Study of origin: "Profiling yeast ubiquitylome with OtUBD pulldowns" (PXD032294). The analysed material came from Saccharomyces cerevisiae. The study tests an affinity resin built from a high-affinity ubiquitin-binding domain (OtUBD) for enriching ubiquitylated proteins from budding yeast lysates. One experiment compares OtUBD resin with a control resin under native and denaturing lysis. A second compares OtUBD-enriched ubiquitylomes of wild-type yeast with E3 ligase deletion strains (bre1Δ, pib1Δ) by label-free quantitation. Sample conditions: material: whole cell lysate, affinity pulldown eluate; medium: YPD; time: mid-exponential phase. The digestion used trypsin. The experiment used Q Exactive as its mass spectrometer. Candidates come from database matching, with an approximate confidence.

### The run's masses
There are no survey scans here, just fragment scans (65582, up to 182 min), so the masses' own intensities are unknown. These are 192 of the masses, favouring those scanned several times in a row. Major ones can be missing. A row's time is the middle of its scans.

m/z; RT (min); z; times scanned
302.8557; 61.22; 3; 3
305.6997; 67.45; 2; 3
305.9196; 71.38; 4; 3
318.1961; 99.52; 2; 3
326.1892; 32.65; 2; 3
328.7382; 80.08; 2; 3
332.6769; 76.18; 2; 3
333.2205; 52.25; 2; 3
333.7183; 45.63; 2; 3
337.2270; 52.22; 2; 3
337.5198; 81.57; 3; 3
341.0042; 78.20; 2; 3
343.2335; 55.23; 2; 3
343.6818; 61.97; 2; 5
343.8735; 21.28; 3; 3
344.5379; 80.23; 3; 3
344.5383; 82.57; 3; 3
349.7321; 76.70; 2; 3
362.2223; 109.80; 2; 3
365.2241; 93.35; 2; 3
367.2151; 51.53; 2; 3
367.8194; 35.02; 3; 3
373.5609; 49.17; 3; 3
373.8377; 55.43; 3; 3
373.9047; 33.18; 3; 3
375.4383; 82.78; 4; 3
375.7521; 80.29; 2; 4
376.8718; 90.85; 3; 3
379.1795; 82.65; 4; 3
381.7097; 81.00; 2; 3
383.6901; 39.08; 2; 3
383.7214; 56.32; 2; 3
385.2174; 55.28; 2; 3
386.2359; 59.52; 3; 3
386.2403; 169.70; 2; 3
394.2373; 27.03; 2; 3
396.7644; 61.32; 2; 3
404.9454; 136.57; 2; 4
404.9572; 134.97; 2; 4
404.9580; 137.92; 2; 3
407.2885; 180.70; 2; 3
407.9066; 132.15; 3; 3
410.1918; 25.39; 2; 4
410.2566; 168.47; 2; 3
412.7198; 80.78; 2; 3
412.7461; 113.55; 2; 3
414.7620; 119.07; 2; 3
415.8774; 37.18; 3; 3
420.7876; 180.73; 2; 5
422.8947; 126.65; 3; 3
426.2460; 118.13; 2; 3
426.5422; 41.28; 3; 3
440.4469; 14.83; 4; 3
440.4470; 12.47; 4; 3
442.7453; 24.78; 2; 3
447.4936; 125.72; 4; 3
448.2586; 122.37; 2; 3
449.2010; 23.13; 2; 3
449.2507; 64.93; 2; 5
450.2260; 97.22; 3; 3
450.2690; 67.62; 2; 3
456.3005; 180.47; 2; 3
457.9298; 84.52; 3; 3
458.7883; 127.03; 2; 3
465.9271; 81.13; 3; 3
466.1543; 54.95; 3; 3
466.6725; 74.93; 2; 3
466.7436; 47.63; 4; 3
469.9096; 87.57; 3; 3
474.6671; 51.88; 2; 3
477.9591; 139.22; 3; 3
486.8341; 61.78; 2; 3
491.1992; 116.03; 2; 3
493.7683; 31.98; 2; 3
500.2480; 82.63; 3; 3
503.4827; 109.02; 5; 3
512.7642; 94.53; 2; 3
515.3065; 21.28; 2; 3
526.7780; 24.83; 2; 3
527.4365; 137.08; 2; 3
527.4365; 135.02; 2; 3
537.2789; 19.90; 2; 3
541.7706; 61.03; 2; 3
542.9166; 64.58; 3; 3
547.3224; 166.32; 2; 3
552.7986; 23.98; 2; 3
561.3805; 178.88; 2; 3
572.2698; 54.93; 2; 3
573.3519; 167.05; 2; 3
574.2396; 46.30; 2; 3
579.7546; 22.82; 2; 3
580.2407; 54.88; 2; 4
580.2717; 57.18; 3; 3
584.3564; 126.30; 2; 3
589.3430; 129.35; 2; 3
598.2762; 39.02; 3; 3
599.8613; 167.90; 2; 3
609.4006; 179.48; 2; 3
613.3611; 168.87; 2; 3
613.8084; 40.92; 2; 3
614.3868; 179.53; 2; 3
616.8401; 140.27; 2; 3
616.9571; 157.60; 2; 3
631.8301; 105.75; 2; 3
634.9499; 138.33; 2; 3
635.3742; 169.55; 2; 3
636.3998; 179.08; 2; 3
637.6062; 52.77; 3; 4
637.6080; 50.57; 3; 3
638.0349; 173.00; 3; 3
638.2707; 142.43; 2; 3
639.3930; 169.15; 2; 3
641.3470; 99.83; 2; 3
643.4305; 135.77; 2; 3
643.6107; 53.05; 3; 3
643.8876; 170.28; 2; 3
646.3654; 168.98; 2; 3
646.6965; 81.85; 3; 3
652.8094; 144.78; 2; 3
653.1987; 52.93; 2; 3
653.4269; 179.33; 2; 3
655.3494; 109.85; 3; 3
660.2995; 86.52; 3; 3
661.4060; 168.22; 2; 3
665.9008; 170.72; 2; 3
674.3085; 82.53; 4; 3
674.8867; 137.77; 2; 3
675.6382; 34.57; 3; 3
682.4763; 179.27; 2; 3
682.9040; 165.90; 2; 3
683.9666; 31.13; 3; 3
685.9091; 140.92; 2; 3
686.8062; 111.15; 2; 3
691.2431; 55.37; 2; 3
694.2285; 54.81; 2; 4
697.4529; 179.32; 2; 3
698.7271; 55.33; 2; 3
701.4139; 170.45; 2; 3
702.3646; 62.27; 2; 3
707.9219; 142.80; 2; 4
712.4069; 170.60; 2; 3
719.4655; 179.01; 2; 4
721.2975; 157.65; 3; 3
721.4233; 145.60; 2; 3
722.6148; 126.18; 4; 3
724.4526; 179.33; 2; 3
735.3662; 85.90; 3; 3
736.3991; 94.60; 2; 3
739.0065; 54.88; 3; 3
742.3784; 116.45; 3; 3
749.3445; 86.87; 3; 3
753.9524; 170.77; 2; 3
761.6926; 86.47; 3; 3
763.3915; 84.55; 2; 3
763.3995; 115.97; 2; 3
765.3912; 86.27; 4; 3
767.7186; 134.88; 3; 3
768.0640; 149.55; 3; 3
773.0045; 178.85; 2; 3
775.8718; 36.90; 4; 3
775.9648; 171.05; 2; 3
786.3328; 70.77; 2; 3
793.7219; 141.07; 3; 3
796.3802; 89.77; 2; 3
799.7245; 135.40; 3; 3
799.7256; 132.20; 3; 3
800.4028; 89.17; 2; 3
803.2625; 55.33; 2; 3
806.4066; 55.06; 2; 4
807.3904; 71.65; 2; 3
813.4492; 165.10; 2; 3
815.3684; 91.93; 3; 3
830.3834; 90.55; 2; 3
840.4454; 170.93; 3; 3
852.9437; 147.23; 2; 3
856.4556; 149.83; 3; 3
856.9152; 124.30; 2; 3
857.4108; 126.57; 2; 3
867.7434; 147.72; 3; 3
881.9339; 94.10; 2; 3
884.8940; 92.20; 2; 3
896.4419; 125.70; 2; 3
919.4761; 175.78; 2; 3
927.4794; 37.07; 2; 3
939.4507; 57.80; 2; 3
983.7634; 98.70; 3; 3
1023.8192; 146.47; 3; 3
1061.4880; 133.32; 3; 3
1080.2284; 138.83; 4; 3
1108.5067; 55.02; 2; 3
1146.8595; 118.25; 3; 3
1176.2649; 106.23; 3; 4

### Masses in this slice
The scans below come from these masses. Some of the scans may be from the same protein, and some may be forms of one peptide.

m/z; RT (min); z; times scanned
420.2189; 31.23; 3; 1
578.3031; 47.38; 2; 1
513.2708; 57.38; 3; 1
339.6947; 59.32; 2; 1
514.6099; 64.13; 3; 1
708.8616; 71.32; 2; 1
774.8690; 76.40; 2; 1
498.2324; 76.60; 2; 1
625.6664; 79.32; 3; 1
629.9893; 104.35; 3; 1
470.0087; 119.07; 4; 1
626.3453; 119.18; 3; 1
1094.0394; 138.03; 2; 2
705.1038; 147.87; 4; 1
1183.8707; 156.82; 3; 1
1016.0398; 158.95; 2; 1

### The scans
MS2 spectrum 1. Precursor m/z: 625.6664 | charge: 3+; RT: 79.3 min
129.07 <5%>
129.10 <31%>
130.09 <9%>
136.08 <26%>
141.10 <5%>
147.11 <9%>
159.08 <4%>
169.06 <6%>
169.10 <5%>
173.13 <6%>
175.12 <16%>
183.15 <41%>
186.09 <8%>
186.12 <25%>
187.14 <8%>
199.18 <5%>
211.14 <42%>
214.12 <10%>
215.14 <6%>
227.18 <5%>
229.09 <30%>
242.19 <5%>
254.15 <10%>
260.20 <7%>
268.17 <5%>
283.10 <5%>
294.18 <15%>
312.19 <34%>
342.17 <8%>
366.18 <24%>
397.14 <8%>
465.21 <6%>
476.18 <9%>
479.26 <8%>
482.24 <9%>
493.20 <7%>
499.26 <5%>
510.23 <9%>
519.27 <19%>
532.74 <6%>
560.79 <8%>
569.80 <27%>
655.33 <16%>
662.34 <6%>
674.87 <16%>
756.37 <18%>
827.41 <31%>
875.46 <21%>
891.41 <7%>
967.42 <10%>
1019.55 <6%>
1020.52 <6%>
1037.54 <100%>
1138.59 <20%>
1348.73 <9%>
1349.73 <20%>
Potential peptides: {"GQNNIPLTPLATNTHQR": 0.99}
Annotation:
ion	m/z
b_2-NH3+	169.06
y_1+	175.12
b_2+	186.09
b_3-NH3+	283.10
int. PLT-H2O	294.18
int. PLT	312.19
int. NNI	342.17
b_4-NH3+	397.14
b_5-NH3+	510.23
y_9++	519.27
y_10-H2O++	560.79
y_10++	569.80
y_5+	655.33
y_12++	674.87
y_6+	756.37
y_7+	827.41
y_9-NH3+	1020.52
y_9+	1037.54
y_10+	1138.59
y_12+	1348.73

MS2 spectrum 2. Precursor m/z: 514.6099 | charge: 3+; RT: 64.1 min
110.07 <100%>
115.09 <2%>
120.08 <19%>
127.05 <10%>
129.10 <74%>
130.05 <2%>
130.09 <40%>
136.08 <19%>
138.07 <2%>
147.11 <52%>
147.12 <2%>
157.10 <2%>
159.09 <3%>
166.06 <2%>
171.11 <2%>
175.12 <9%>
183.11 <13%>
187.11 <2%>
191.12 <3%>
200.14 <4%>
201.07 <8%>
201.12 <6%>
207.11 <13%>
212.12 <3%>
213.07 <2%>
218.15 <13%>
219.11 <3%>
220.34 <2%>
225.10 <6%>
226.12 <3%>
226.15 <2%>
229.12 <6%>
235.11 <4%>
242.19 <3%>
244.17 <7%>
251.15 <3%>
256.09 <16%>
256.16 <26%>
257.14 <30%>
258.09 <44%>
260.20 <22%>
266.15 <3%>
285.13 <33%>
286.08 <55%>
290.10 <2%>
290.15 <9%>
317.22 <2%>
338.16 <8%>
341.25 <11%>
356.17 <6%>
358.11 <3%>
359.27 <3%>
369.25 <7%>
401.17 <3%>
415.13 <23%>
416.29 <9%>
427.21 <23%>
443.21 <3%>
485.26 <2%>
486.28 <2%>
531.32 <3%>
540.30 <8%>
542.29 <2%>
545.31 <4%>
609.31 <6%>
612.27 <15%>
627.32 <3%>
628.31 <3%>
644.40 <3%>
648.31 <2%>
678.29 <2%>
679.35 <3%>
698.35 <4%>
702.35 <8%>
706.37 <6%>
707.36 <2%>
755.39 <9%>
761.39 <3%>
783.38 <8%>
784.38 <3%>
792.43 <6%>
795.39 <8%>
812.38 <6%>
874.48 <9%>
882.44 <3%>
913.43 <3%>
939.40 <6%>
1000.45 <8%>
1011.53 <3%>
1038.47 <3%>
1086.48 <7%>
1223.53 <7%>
Potential peptides: {"KSSDIHTELN(+0.98)GVLK": 0.99}
Annotation:
ion	m/z
H immonium	110.07
y_1-H2O+	129.10
y_1-NH3+	130.09
y_1+	147.11
y_2-H2O+	242.19
b_5-H2O++	257.14
y_2+	260.20
int. SSD	290.10
y_3-H2O+	341.25
y_3+	359.27
b_4-NH3+	401.17
y_4+	416.29
y_5+	531.32
y_6+	644.40
b_13++	698.35
y_13++	707.36
y_8+	874.48
y_9+	1011.53

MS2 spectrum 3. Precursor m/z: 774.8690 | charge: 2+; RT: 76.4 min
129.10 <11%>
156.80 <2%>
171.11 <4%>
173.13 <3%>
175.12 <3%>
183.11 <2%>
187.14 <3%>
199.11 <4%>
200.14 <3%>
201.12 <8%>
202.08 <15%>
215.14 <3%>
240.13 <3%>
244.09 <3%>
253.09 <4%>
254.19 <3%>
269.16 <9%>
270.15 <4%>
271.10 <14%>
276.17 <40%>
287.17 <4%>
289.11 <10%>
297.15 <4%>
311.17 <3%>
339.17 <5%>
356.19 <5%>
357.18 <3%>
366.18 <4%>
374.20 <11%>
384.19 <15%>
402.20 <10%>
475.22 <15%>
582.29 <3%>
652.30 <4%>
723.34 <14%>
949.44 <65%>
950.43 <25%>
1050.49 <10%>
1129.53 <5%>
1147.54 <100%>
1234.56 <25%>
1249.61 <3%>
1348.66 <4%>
Potential peptides: {"GGSLSPTPEAFNDTR": 0.99}
Annotation:
ion	m/z
int. PT-CO	171.11
int. SL-CO	173.13
y_1+	175.12
int. SL-H2O	183.11
int. PT	199.11
int. SL	201.12
b_3+	202.08
y_2+	276.17
b_4-H2O+	297.15
a_5+	374.20
b_5-H2O+	384.19
b_5+	402.20
y_8++	475.22
b_7-H2O+	582.29
y_5+	652.30
y_6+	723.34
y_8+	949.44
y_9+	1050.49
y_10-H2O+	1129.53
y_10+	1147.54
y_11+	1234.56

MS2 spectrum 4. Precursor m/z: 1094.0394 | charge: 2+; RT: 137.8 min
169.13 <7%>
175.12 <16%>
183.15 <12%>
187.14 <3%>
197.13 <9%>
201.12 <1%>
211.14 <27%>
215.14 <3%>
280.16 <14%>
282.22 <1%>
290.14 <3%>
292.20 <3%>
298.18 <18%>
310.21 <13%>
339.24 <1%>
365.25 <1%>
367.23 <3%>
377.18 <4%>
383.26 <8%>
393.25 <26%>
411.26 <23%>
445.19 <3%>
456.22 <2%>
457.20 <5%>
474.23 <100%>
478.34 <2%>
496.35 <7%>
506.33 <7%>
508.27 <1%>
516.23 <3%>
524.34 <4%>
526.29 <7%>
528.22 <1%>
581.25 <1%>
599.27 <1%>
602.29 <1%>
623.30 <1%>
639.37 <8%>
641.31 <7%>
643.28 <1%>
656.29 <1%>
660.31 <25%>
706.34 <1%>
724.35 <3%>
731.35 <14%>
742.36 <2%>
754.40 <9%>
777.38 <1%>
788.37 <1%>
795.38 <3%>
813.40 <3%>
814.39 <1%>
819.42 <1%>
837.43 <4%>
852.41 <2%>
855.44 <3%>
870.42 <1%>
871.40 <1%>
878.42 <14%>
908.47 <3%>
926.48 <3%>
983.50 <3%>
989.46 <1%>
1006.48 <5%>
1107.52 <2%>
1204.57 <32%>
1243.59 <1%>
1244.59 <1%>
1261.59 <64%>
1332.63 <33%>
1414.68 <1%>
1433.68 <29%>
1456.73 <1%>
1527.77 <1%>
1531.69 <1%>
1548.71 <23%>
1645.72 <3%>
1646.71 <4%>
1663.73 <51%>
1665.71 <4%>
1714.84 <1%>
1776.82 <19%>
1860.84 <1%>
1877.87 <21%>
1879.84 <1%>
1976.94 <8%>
Potential peptides: {"VPLTPEMIDSQVLKEM(+15.99)YR, carrying a sodium ion in place of a proton (+21.982 Da) at an undetermined site": 0.40}
Annotation:
ion	m/z
a_2+	169.13
y_1+	175.12
b_2+	197.13
a_3+	282.22
b_3-H2O+	292.20
b_3+	310.21
a_4+	383.26
b_4-H2O+	393.25
b_4+	411.26
y_5-H2O+	724.35
y_5+	742.36
y_6-H2O+	837.43
y_6+	855.44
y_14+	1776.82
y_15-NH3+	1860.84
y_15+	1877.87

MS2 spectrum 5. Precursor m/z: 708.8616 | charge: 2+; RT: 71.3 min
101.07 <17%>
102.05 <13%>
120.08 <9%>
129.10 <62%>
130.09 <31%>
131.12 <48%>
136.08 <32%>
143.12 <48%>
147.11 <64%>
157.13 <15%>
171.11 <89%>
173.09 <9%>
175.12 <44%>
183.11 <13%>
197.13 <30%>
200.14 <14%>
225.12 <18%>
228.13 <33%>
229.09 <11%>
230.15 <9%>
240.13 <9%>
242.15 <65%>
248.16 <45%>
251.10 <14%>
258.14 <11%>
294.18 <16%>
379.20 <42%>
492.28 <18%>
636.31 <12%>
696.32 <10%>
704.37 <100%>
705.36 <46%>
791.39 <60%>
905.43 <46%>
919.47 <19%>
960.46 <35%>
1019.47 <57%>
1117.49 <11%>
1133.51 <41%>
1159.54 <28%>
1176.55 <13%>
Potential peptides: {"VALNNNSPDIMTK": 0.99}
Annotation:
ion	m/z
y_1-H2O+	129.10
y_1-NH3+	130.09
a_2+	143.12
y_1+	147.11
b_2+	171.11
int. LN-CO	200.14
int. LN	228.13
int. NN	229.09
y_2-H2O+	230.15
y_2+	248.16
y_3+	379.20
y_4+	492.28
b_7-NH3+	696.32
y_6+	704.37
y_7+	791.39
y_8+	905.43
y_9+	1019.47
y_10+	1133.51

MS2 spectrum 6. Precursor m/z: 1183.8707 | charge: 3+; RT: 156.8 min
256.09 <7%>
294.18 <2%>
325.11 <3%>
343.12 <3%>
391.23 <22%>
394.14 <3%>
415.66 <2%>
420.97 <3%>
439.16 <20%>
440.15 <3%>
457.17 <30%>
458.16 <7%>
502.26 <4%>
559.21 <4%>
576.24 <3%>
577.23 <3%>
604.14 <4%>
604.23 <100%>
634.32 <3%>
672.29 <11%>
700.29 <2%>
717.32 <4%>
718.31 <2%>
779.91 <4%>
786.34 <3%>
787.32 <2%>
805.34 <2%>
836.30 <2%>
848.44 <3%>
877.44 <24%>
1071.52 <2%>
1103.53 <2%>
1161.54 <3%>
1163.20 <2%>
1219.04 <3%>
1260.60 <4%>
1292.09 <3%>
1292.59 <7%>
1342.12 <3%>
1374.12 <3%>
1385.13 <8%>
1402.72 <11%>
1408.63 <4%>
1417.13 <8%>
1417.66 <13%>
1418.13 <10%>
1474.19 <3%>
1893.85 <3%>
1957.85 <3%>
Potential peptides: {"(-17.03)-QGSSNFISYFDDM(+15.99)SFEHRPSILDGSVNEPFK": 0.90}
Annotation:
ion	m/z
b_3+	256.09
y_2+	294.18
b_4-H2O+	325.11
b_4+	343.12
y_3+	391.23
b_5-H2O+	439.16
b_5+	457.17
y_4-H2O+	502.26
a_6+	576.24
b_6+	604.23
y_5+	634.32
b_7-NH3+	700.29
b_7+	717.32
y_14++	779.91
b_8-H2O+	786.34
b_8-NH3+	787.32
y_15++	848.44
y_8+	877.44
y_19++	1103.53
y_22++	1292.09
y_22++ M+1	1292.59
y_24-CH4SO++	1385.13
y_13+	1402.72
y_24-NH3++	1408.63
y_24++	1417.13

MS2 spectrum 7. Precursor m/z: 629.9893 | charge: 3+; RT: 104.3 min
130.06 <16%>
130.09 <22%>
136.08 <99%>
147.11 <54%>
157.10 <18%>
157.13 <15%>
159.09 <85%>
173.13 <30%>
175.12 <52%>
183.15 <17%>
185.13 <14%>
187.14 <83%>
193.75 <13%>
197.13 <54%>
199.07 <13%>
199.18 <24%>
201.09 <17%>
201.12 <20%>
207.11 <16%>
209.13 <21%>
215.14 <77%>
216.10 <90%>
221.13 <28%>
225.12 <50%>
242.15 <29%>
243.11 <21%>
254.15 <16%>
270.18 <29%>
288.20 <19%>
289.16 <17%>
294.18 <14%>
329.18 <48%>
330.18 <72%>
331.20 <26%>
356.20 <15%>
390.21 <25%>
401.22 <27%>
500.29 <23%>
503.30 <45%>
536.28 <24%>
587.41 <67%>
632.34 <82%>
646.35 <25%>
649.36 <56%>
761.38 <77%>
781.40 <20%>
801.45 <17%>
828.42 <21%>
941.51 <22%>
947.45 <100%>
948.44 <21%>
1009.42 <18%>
Potential peptides: {"LQSNKQEIWEEITNR": 0.99}
Annotation:
ion	m/z
W immonium	159.09
y_1+	175.12
b_2-NH3+	225.12
b_2+	242.15
y_2+	289.16
b_3+	329.18
y_3+	390.21
y_4+	503.30
y_5+	632.34
y_6+	761.38
b_7+	828.42
b_8+	941.51
y_7+	947.45

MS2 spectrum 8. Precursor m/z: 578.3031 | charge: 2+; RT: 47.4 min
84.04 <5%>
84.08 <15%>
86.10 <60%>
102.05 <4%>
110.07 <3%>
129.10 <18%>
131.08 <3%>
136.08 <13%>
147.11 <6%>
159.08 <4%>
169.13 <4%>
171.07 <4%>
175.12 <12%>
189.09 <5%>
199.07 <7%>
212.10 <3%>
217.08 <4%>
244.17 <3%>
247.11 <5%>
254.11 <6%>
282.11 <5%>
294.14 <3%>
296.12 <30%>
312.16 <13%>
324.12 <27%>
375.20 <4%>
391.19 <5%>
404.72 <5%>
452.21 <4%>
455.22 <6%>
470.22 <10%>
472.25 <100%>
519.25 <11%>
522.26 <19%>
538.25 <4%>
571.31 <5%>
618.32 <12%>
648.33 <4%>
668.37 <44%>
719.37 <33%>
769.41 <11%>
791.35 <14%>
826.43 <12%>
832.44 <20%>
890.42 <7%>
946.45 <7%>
Potential peptides: {"ESLGTPVPNNK": 0.99}
Annotation:
ion	m/z
E-H2O immonium	84.04
K-NH3 immonium	84.08
L/I immonium	86.10
a_1+	102.05
y_1-H2O+	129.10
int. GT-CO	131.08
y_1+	147.11
int. GT	159.08
a_2+	189.09
b_2-H2O+	199.07
int. PN	212.10
b_2+	217.08
b_3-H2O+	312.16
y_3+	375.20
y_8-H2O++	404.72
y_4-NH3+	455.22
b_5-H2O+	470.22
y_4+	472.25
y_5+	571.31
y_6+	668.37
y_7+	769.41
y_8+	826.43

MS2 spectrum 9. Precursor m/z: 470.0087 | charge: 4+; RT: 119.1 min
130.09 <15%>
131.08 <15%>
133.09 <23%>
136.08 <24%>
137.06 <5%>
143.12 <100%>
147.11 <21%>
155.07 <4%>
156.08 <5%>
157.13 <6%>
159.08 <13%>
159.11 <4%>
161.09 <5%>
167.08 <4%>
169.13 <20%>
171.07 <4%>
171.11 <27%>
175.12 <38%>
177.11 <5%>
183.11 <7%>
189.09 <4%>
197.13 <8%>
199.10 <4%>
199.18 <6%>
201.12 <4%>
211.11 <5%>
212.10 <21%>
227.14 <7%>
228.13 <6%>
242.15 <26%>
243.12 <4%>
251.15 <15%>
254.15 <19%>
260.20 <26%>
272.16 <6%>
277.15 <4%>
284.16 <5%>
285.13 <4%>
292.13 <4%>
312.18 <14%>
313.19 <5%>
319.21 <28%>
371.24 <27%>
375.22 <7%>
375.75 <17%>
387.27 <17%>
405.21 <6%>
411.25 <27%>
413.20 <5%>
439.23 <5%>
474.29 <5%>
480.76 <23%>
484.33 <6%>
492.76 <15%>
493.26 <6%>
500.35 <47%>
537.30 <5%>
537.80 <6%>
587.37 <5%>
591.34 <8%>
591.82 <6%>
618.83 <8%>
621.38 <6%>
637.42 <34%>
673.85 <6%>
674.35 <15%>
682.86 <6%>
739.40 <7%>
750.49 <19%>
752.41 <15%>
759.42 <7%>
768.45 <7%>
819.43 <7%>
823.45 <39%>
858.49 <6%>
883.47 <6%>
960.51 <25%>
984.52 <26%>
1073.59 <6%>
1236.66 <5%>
Potential peptides: {"GIASALQYLHANNIVHR": 0.99}
Annotation:
ion	m/z
Y immonium	136.08
a_2+	143.12
b_2+	171.11
y_1+	175.12
b_3+	242.15
int. IAS-H2O	254.15
int. IAS	272.16
y_2+	312.18
int. ALQ	313.19
int. LQY	405.21
y_3+	411.25
y_8++	480.76
y_9++	537.30
y_9++ M+1	537.80
y_10++	618.83
y_11-NH3++	674.35
y_11++	682.86
y_12++	739.40
y_6+	752.41
y_7+	823.45
y_8+	960.51
y_9+	1073.59
y_10+	1236.66

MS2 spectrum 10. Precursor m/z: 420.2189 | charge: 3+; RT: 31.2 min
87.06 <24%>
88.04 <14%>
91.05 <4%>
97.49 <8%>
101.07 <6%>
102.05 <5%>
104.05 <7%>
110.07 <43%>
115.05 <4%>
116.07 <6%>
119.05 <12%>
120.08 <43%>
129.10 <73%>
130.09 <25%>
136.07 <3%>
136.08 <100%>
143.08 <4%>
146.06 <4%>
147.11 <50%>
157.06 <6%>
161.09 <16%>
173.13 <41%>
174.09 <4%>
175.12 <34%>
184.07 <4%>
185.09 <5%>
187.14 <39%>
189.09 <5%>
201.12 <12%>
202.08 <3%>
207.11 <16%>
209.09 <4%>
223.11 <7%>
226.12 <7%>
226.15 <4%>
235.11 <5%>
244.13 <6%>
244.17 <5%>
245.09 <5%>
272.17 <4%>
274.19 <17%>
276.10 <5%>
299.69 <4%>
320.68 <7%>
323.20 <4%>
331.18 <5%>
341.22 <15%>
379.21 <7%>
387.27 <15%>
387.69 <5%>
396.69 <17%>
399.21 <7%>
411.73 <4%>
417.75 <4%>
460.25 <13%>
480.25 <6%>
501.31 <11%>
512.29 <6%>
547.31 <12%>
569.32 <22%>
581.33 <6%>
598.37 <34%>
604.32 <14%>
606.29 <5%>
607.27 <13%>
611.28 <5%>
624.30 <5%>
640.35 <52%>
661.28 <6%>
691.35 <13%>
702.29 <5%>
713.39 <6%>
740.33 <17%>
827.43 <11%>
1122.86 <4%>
Potential peptides: {"TSDKNDPNIVR": 0.99}
Annotation:
ion	m/z
N immonium	87.06
D immonium	88.04
a_2+	161.09
y_1+	175.12
b_2+	189.09
y_2+	274.19
y_5++	299.69
y_3+	387.27
y_4+	501.31
y_5-NH3+	581.33
y_5+	598.37
b_6+	661.28
y_6+	713.39
y_7+	827.43

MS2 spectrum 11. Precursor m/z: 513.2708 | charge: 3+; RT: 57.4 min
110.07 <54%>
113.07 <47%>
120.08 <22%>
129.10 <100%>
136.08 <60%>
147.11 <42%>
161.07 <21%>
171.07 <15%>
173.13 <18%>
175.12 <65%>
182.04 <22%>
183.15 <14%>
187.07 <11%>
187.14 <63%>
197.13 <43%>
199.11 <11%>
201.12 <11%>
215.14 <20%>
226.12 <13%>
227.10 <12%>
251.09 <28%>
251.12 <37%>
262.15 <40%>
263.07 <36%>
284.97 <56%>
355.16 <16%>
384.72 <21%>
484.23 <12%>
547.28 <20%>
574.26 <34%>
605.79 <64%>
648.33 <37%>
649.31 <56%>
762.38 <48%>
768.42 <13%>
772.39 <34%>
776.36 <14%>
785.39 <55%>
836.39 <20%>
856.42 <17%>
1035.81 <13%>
Potential peptides: {"LTIPEQAHTSPTSR": 0.99}
Annotation:
ion	m/z
H immonium	110.07
y_1+	175.12
a_2+	187.14
b_2-H2O+	197.13
b_2+	215.14
y_2+	262.15
int. PEQ	355.16
y_9-NH3++	484.23
y_5+	547.28
y_11++	605.79
y_6+	648.33
y_7+	785.39
y_8+	856.42

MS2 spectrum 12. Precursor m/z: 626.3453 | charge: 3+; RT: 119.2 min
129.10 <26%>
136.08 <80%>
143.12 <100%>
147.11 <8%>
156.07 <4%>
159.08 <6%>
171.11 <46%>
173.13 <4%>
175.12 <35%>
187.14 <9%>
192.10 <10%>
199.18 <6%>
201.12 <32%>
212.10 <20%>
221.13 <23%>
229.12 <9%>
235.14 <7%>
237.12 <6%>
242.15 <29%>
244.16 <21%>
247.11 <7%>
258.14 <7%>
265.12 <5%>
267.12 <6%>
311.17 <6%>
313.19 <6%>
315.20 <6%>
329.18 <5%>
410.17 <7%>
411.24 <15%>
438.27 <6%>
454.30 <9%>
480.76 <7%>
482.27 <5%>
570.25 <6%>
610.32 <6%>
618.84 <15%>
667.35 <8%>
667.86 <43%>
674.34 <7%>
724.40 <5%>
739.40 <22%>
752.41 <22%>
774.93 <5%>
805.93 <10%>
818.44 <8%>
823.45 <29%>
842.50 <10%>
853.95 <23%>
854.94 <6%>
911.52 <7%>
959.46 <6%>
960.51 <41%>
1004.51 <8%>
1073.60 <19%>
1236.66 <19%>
Same neutral mass as scan 9, in a different charge state and at about the same time. Shared peaks include scan 9's y_6+, y_7+, y_8+, y_8++, y_9+, y_10+, y_10++ and y_12++.
Potential peptides: {"GIASALQYLHANNIVHR": 0.99}
Annotation:
ion	m/z
Y immonium	136.08
a_2+	143.12
int. AS	159.08
b_2+	171.11
y_1+	175.12
b_3+	242.15
b_4-H2O+	311.17
int. ALQ	313.19
b_4+	329.18
y_3+	411.24
y_8++	480.76
y_10-NH3++	610.32
y_10++	618.84
y_11-NH3++	674.34
y_12++	739.40
y_6+	752.41
y_13++	774.93
y_14++	818.44
y_7+	823.45
y_15++	853.95
y_8+	960.51
y_9+	1073.60
y_10+	1236.66

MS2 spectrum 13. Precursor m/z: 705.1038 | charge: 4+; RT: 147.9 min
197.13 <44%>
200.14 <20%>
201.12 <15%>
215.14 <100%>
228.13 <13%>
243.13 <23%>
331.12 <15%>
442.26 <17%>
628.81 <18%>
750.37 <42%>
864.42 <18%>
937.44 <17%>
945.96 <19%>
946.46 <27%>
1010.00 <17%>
Potential peptides: {"EILSNELQYIDKDYFIQEMNRR": 0.90}
Annotation:
ion	m/z
int. LS	201.12
a_2+	215.14
b_2+	243.13
int. SNE	331.12
y_9++	628.81
y_11++	750.37
y_13++	864.42
y_14-NH3++	937.44
y_14++	945.96
y_14++ M+1	946.46
y_15++	1010.00

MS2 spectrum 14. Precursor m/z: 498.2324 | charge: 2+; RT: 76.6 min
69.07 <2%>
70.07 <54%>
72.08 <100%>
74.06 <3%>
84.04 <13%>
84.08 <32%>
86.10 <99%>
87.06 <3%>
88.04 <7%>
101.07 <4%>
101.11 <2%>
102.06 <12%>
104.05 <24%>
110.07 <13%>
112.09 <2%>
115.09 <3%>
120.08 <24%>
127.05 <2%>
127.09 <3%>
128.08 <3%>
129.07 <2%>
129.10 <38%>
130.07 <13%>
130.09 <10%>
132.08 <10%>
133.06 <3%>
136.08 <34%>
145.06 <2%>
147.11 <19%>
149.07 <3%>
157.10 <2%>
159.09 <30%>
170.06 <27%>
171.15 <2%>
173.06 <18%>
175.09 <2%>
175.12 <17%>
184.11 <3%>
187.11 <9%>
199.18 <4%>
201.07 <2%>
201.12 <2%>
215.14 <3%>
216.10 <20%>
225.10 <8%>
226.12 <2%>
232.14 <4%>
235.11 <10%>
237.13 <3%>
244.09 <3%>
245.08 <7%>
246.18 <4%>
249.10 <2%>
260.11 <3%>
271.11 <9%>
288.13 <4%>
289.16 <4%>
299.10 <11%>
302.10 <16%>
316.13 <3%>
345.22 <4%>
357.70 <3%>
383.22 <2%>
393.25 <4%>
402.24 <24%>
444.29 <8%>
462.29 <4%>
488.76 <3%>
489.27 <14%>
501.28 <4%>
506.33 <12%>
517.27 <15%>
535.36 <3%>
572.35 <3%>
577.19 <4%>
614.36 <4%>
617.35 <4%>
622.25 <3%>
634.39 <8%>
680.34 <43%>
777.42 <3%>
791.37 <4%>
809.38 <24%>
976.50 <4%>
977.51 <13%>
Potential peptides: {"WEYDLNR": 0.99}
Annotation:
ion	m/z
E-H2O immonium	84.04
L/I immonium	86.10
N immonium	87.06
D immonium	88.04
E immonium	102.06
R-NH3 immonium	112.09
Y immonium	136.08
W immonium	159.09
y_1+	175.12
a_2+	288.13
y_2+	289.16
b_2+	316.13
y_3+	402.24
y_4+	517.27
y_5+	680.34
y_6-H2O+	791.37
y_6+	809.38

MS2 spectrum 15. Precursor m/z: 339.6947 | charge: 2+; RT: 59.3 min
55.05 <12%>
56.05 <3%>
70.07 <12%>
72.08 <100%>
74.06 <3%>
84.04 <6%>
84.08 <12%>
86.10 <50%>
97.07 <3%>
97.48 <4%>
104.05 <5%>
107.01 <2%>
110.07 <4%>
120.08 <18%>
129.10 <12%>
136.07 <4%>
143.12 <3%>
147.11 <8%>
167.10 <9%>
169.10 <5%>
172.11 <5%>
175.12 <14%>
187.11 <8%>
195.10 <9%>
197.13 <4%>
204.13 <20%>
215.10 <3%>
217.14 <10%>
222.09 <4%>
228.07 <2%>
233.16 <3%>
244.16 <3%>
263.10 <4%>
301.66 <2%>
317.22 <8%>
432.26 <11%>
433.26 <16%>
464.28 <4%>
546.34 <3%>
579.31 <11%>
Potential peptides: no reliable match

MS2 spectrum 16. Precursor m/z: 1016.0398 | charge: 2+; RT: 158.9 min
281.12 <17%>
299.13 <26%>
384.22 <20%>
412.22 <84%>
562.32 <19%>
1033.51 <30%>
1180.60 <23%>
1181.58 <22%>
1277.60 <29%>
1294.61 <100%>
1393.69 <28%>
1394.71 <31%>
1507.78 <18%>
Potential peptides: {"LLPSNLVNFENDINSLTK": 0.90}
Annotation:
ion	m/z
int. PSN-H2O	281.12
int. PSN	299.13
int. LPSN	412.22
y_5+	562.32
y_9+	1033.51
y_11-NH3+	1277.60
y_11+	1294.61
y_12+	1393.69

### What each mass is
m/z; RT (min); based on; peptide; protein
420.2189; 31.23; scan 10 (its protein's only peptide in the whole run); TSDKNDPNIVR; YPL150W (rests on one peptide)
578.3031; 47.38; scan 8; ESLGTPVPNNK; MET18
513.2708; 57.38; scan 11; LTIPEQAHTSPTSR; KIN2
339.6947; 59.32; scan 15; unlabelled; -
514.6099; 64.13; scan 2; KSSDIHTELN(+0.98)GVLK; KIN2
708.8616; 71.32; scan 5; VALNNNSPDIMTK; KIN2
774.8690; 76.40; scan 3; GGSLSPTPEAFNDTR; KIN2
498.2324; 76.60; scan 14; WEYDLNR; MPS3
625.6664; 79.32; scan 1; GQNNIPLTPLATNTHQR; KIN2
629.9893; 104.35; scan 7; LQSNKQEIWEEITNR; MPS3
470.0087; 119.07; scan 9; GIASALQYLHANNIVHR; KIN2
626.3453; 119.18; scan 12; GIASALQYLHANNIVHR; KIN2
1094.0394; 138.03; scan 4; VPLTPEMIDSQVLKEM(+15.99)YR, carrying a sodium ion in place of a proton (+21.982 Da) at an undetermined site (only a guess); KIN2, if the peptide is right
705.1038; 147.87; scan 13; EILSNELQYIDKDYFIQEMNRR; MPS3
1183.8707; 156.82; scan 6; (-17.03)-QGSSNFISYFDDM(+15.99)SFEHRPSILDGSVNEPFK; ARE2
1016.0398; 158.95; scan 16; LLPSNLVNFENDINSLTK; MPS3

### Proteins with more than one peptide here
- Scans 1, 2, 3, 5, 9, 11 and 12: 6 peptides of Serine/threonine-protein kinase KIN2 (KIN2, P13186). These scans cover residues 20-34, 231-247, 543-555, 600-627 and 1024-1040 of its 1147 residues. Scan 4 may belong here too.
- Scans 7, 13, 14 and 16: 4 peptides of Spindle pole body assembly component MPS3 (MPS3, P47069). These scans cover residues 238-255, 341-347 and 351-387 of its 682 residues.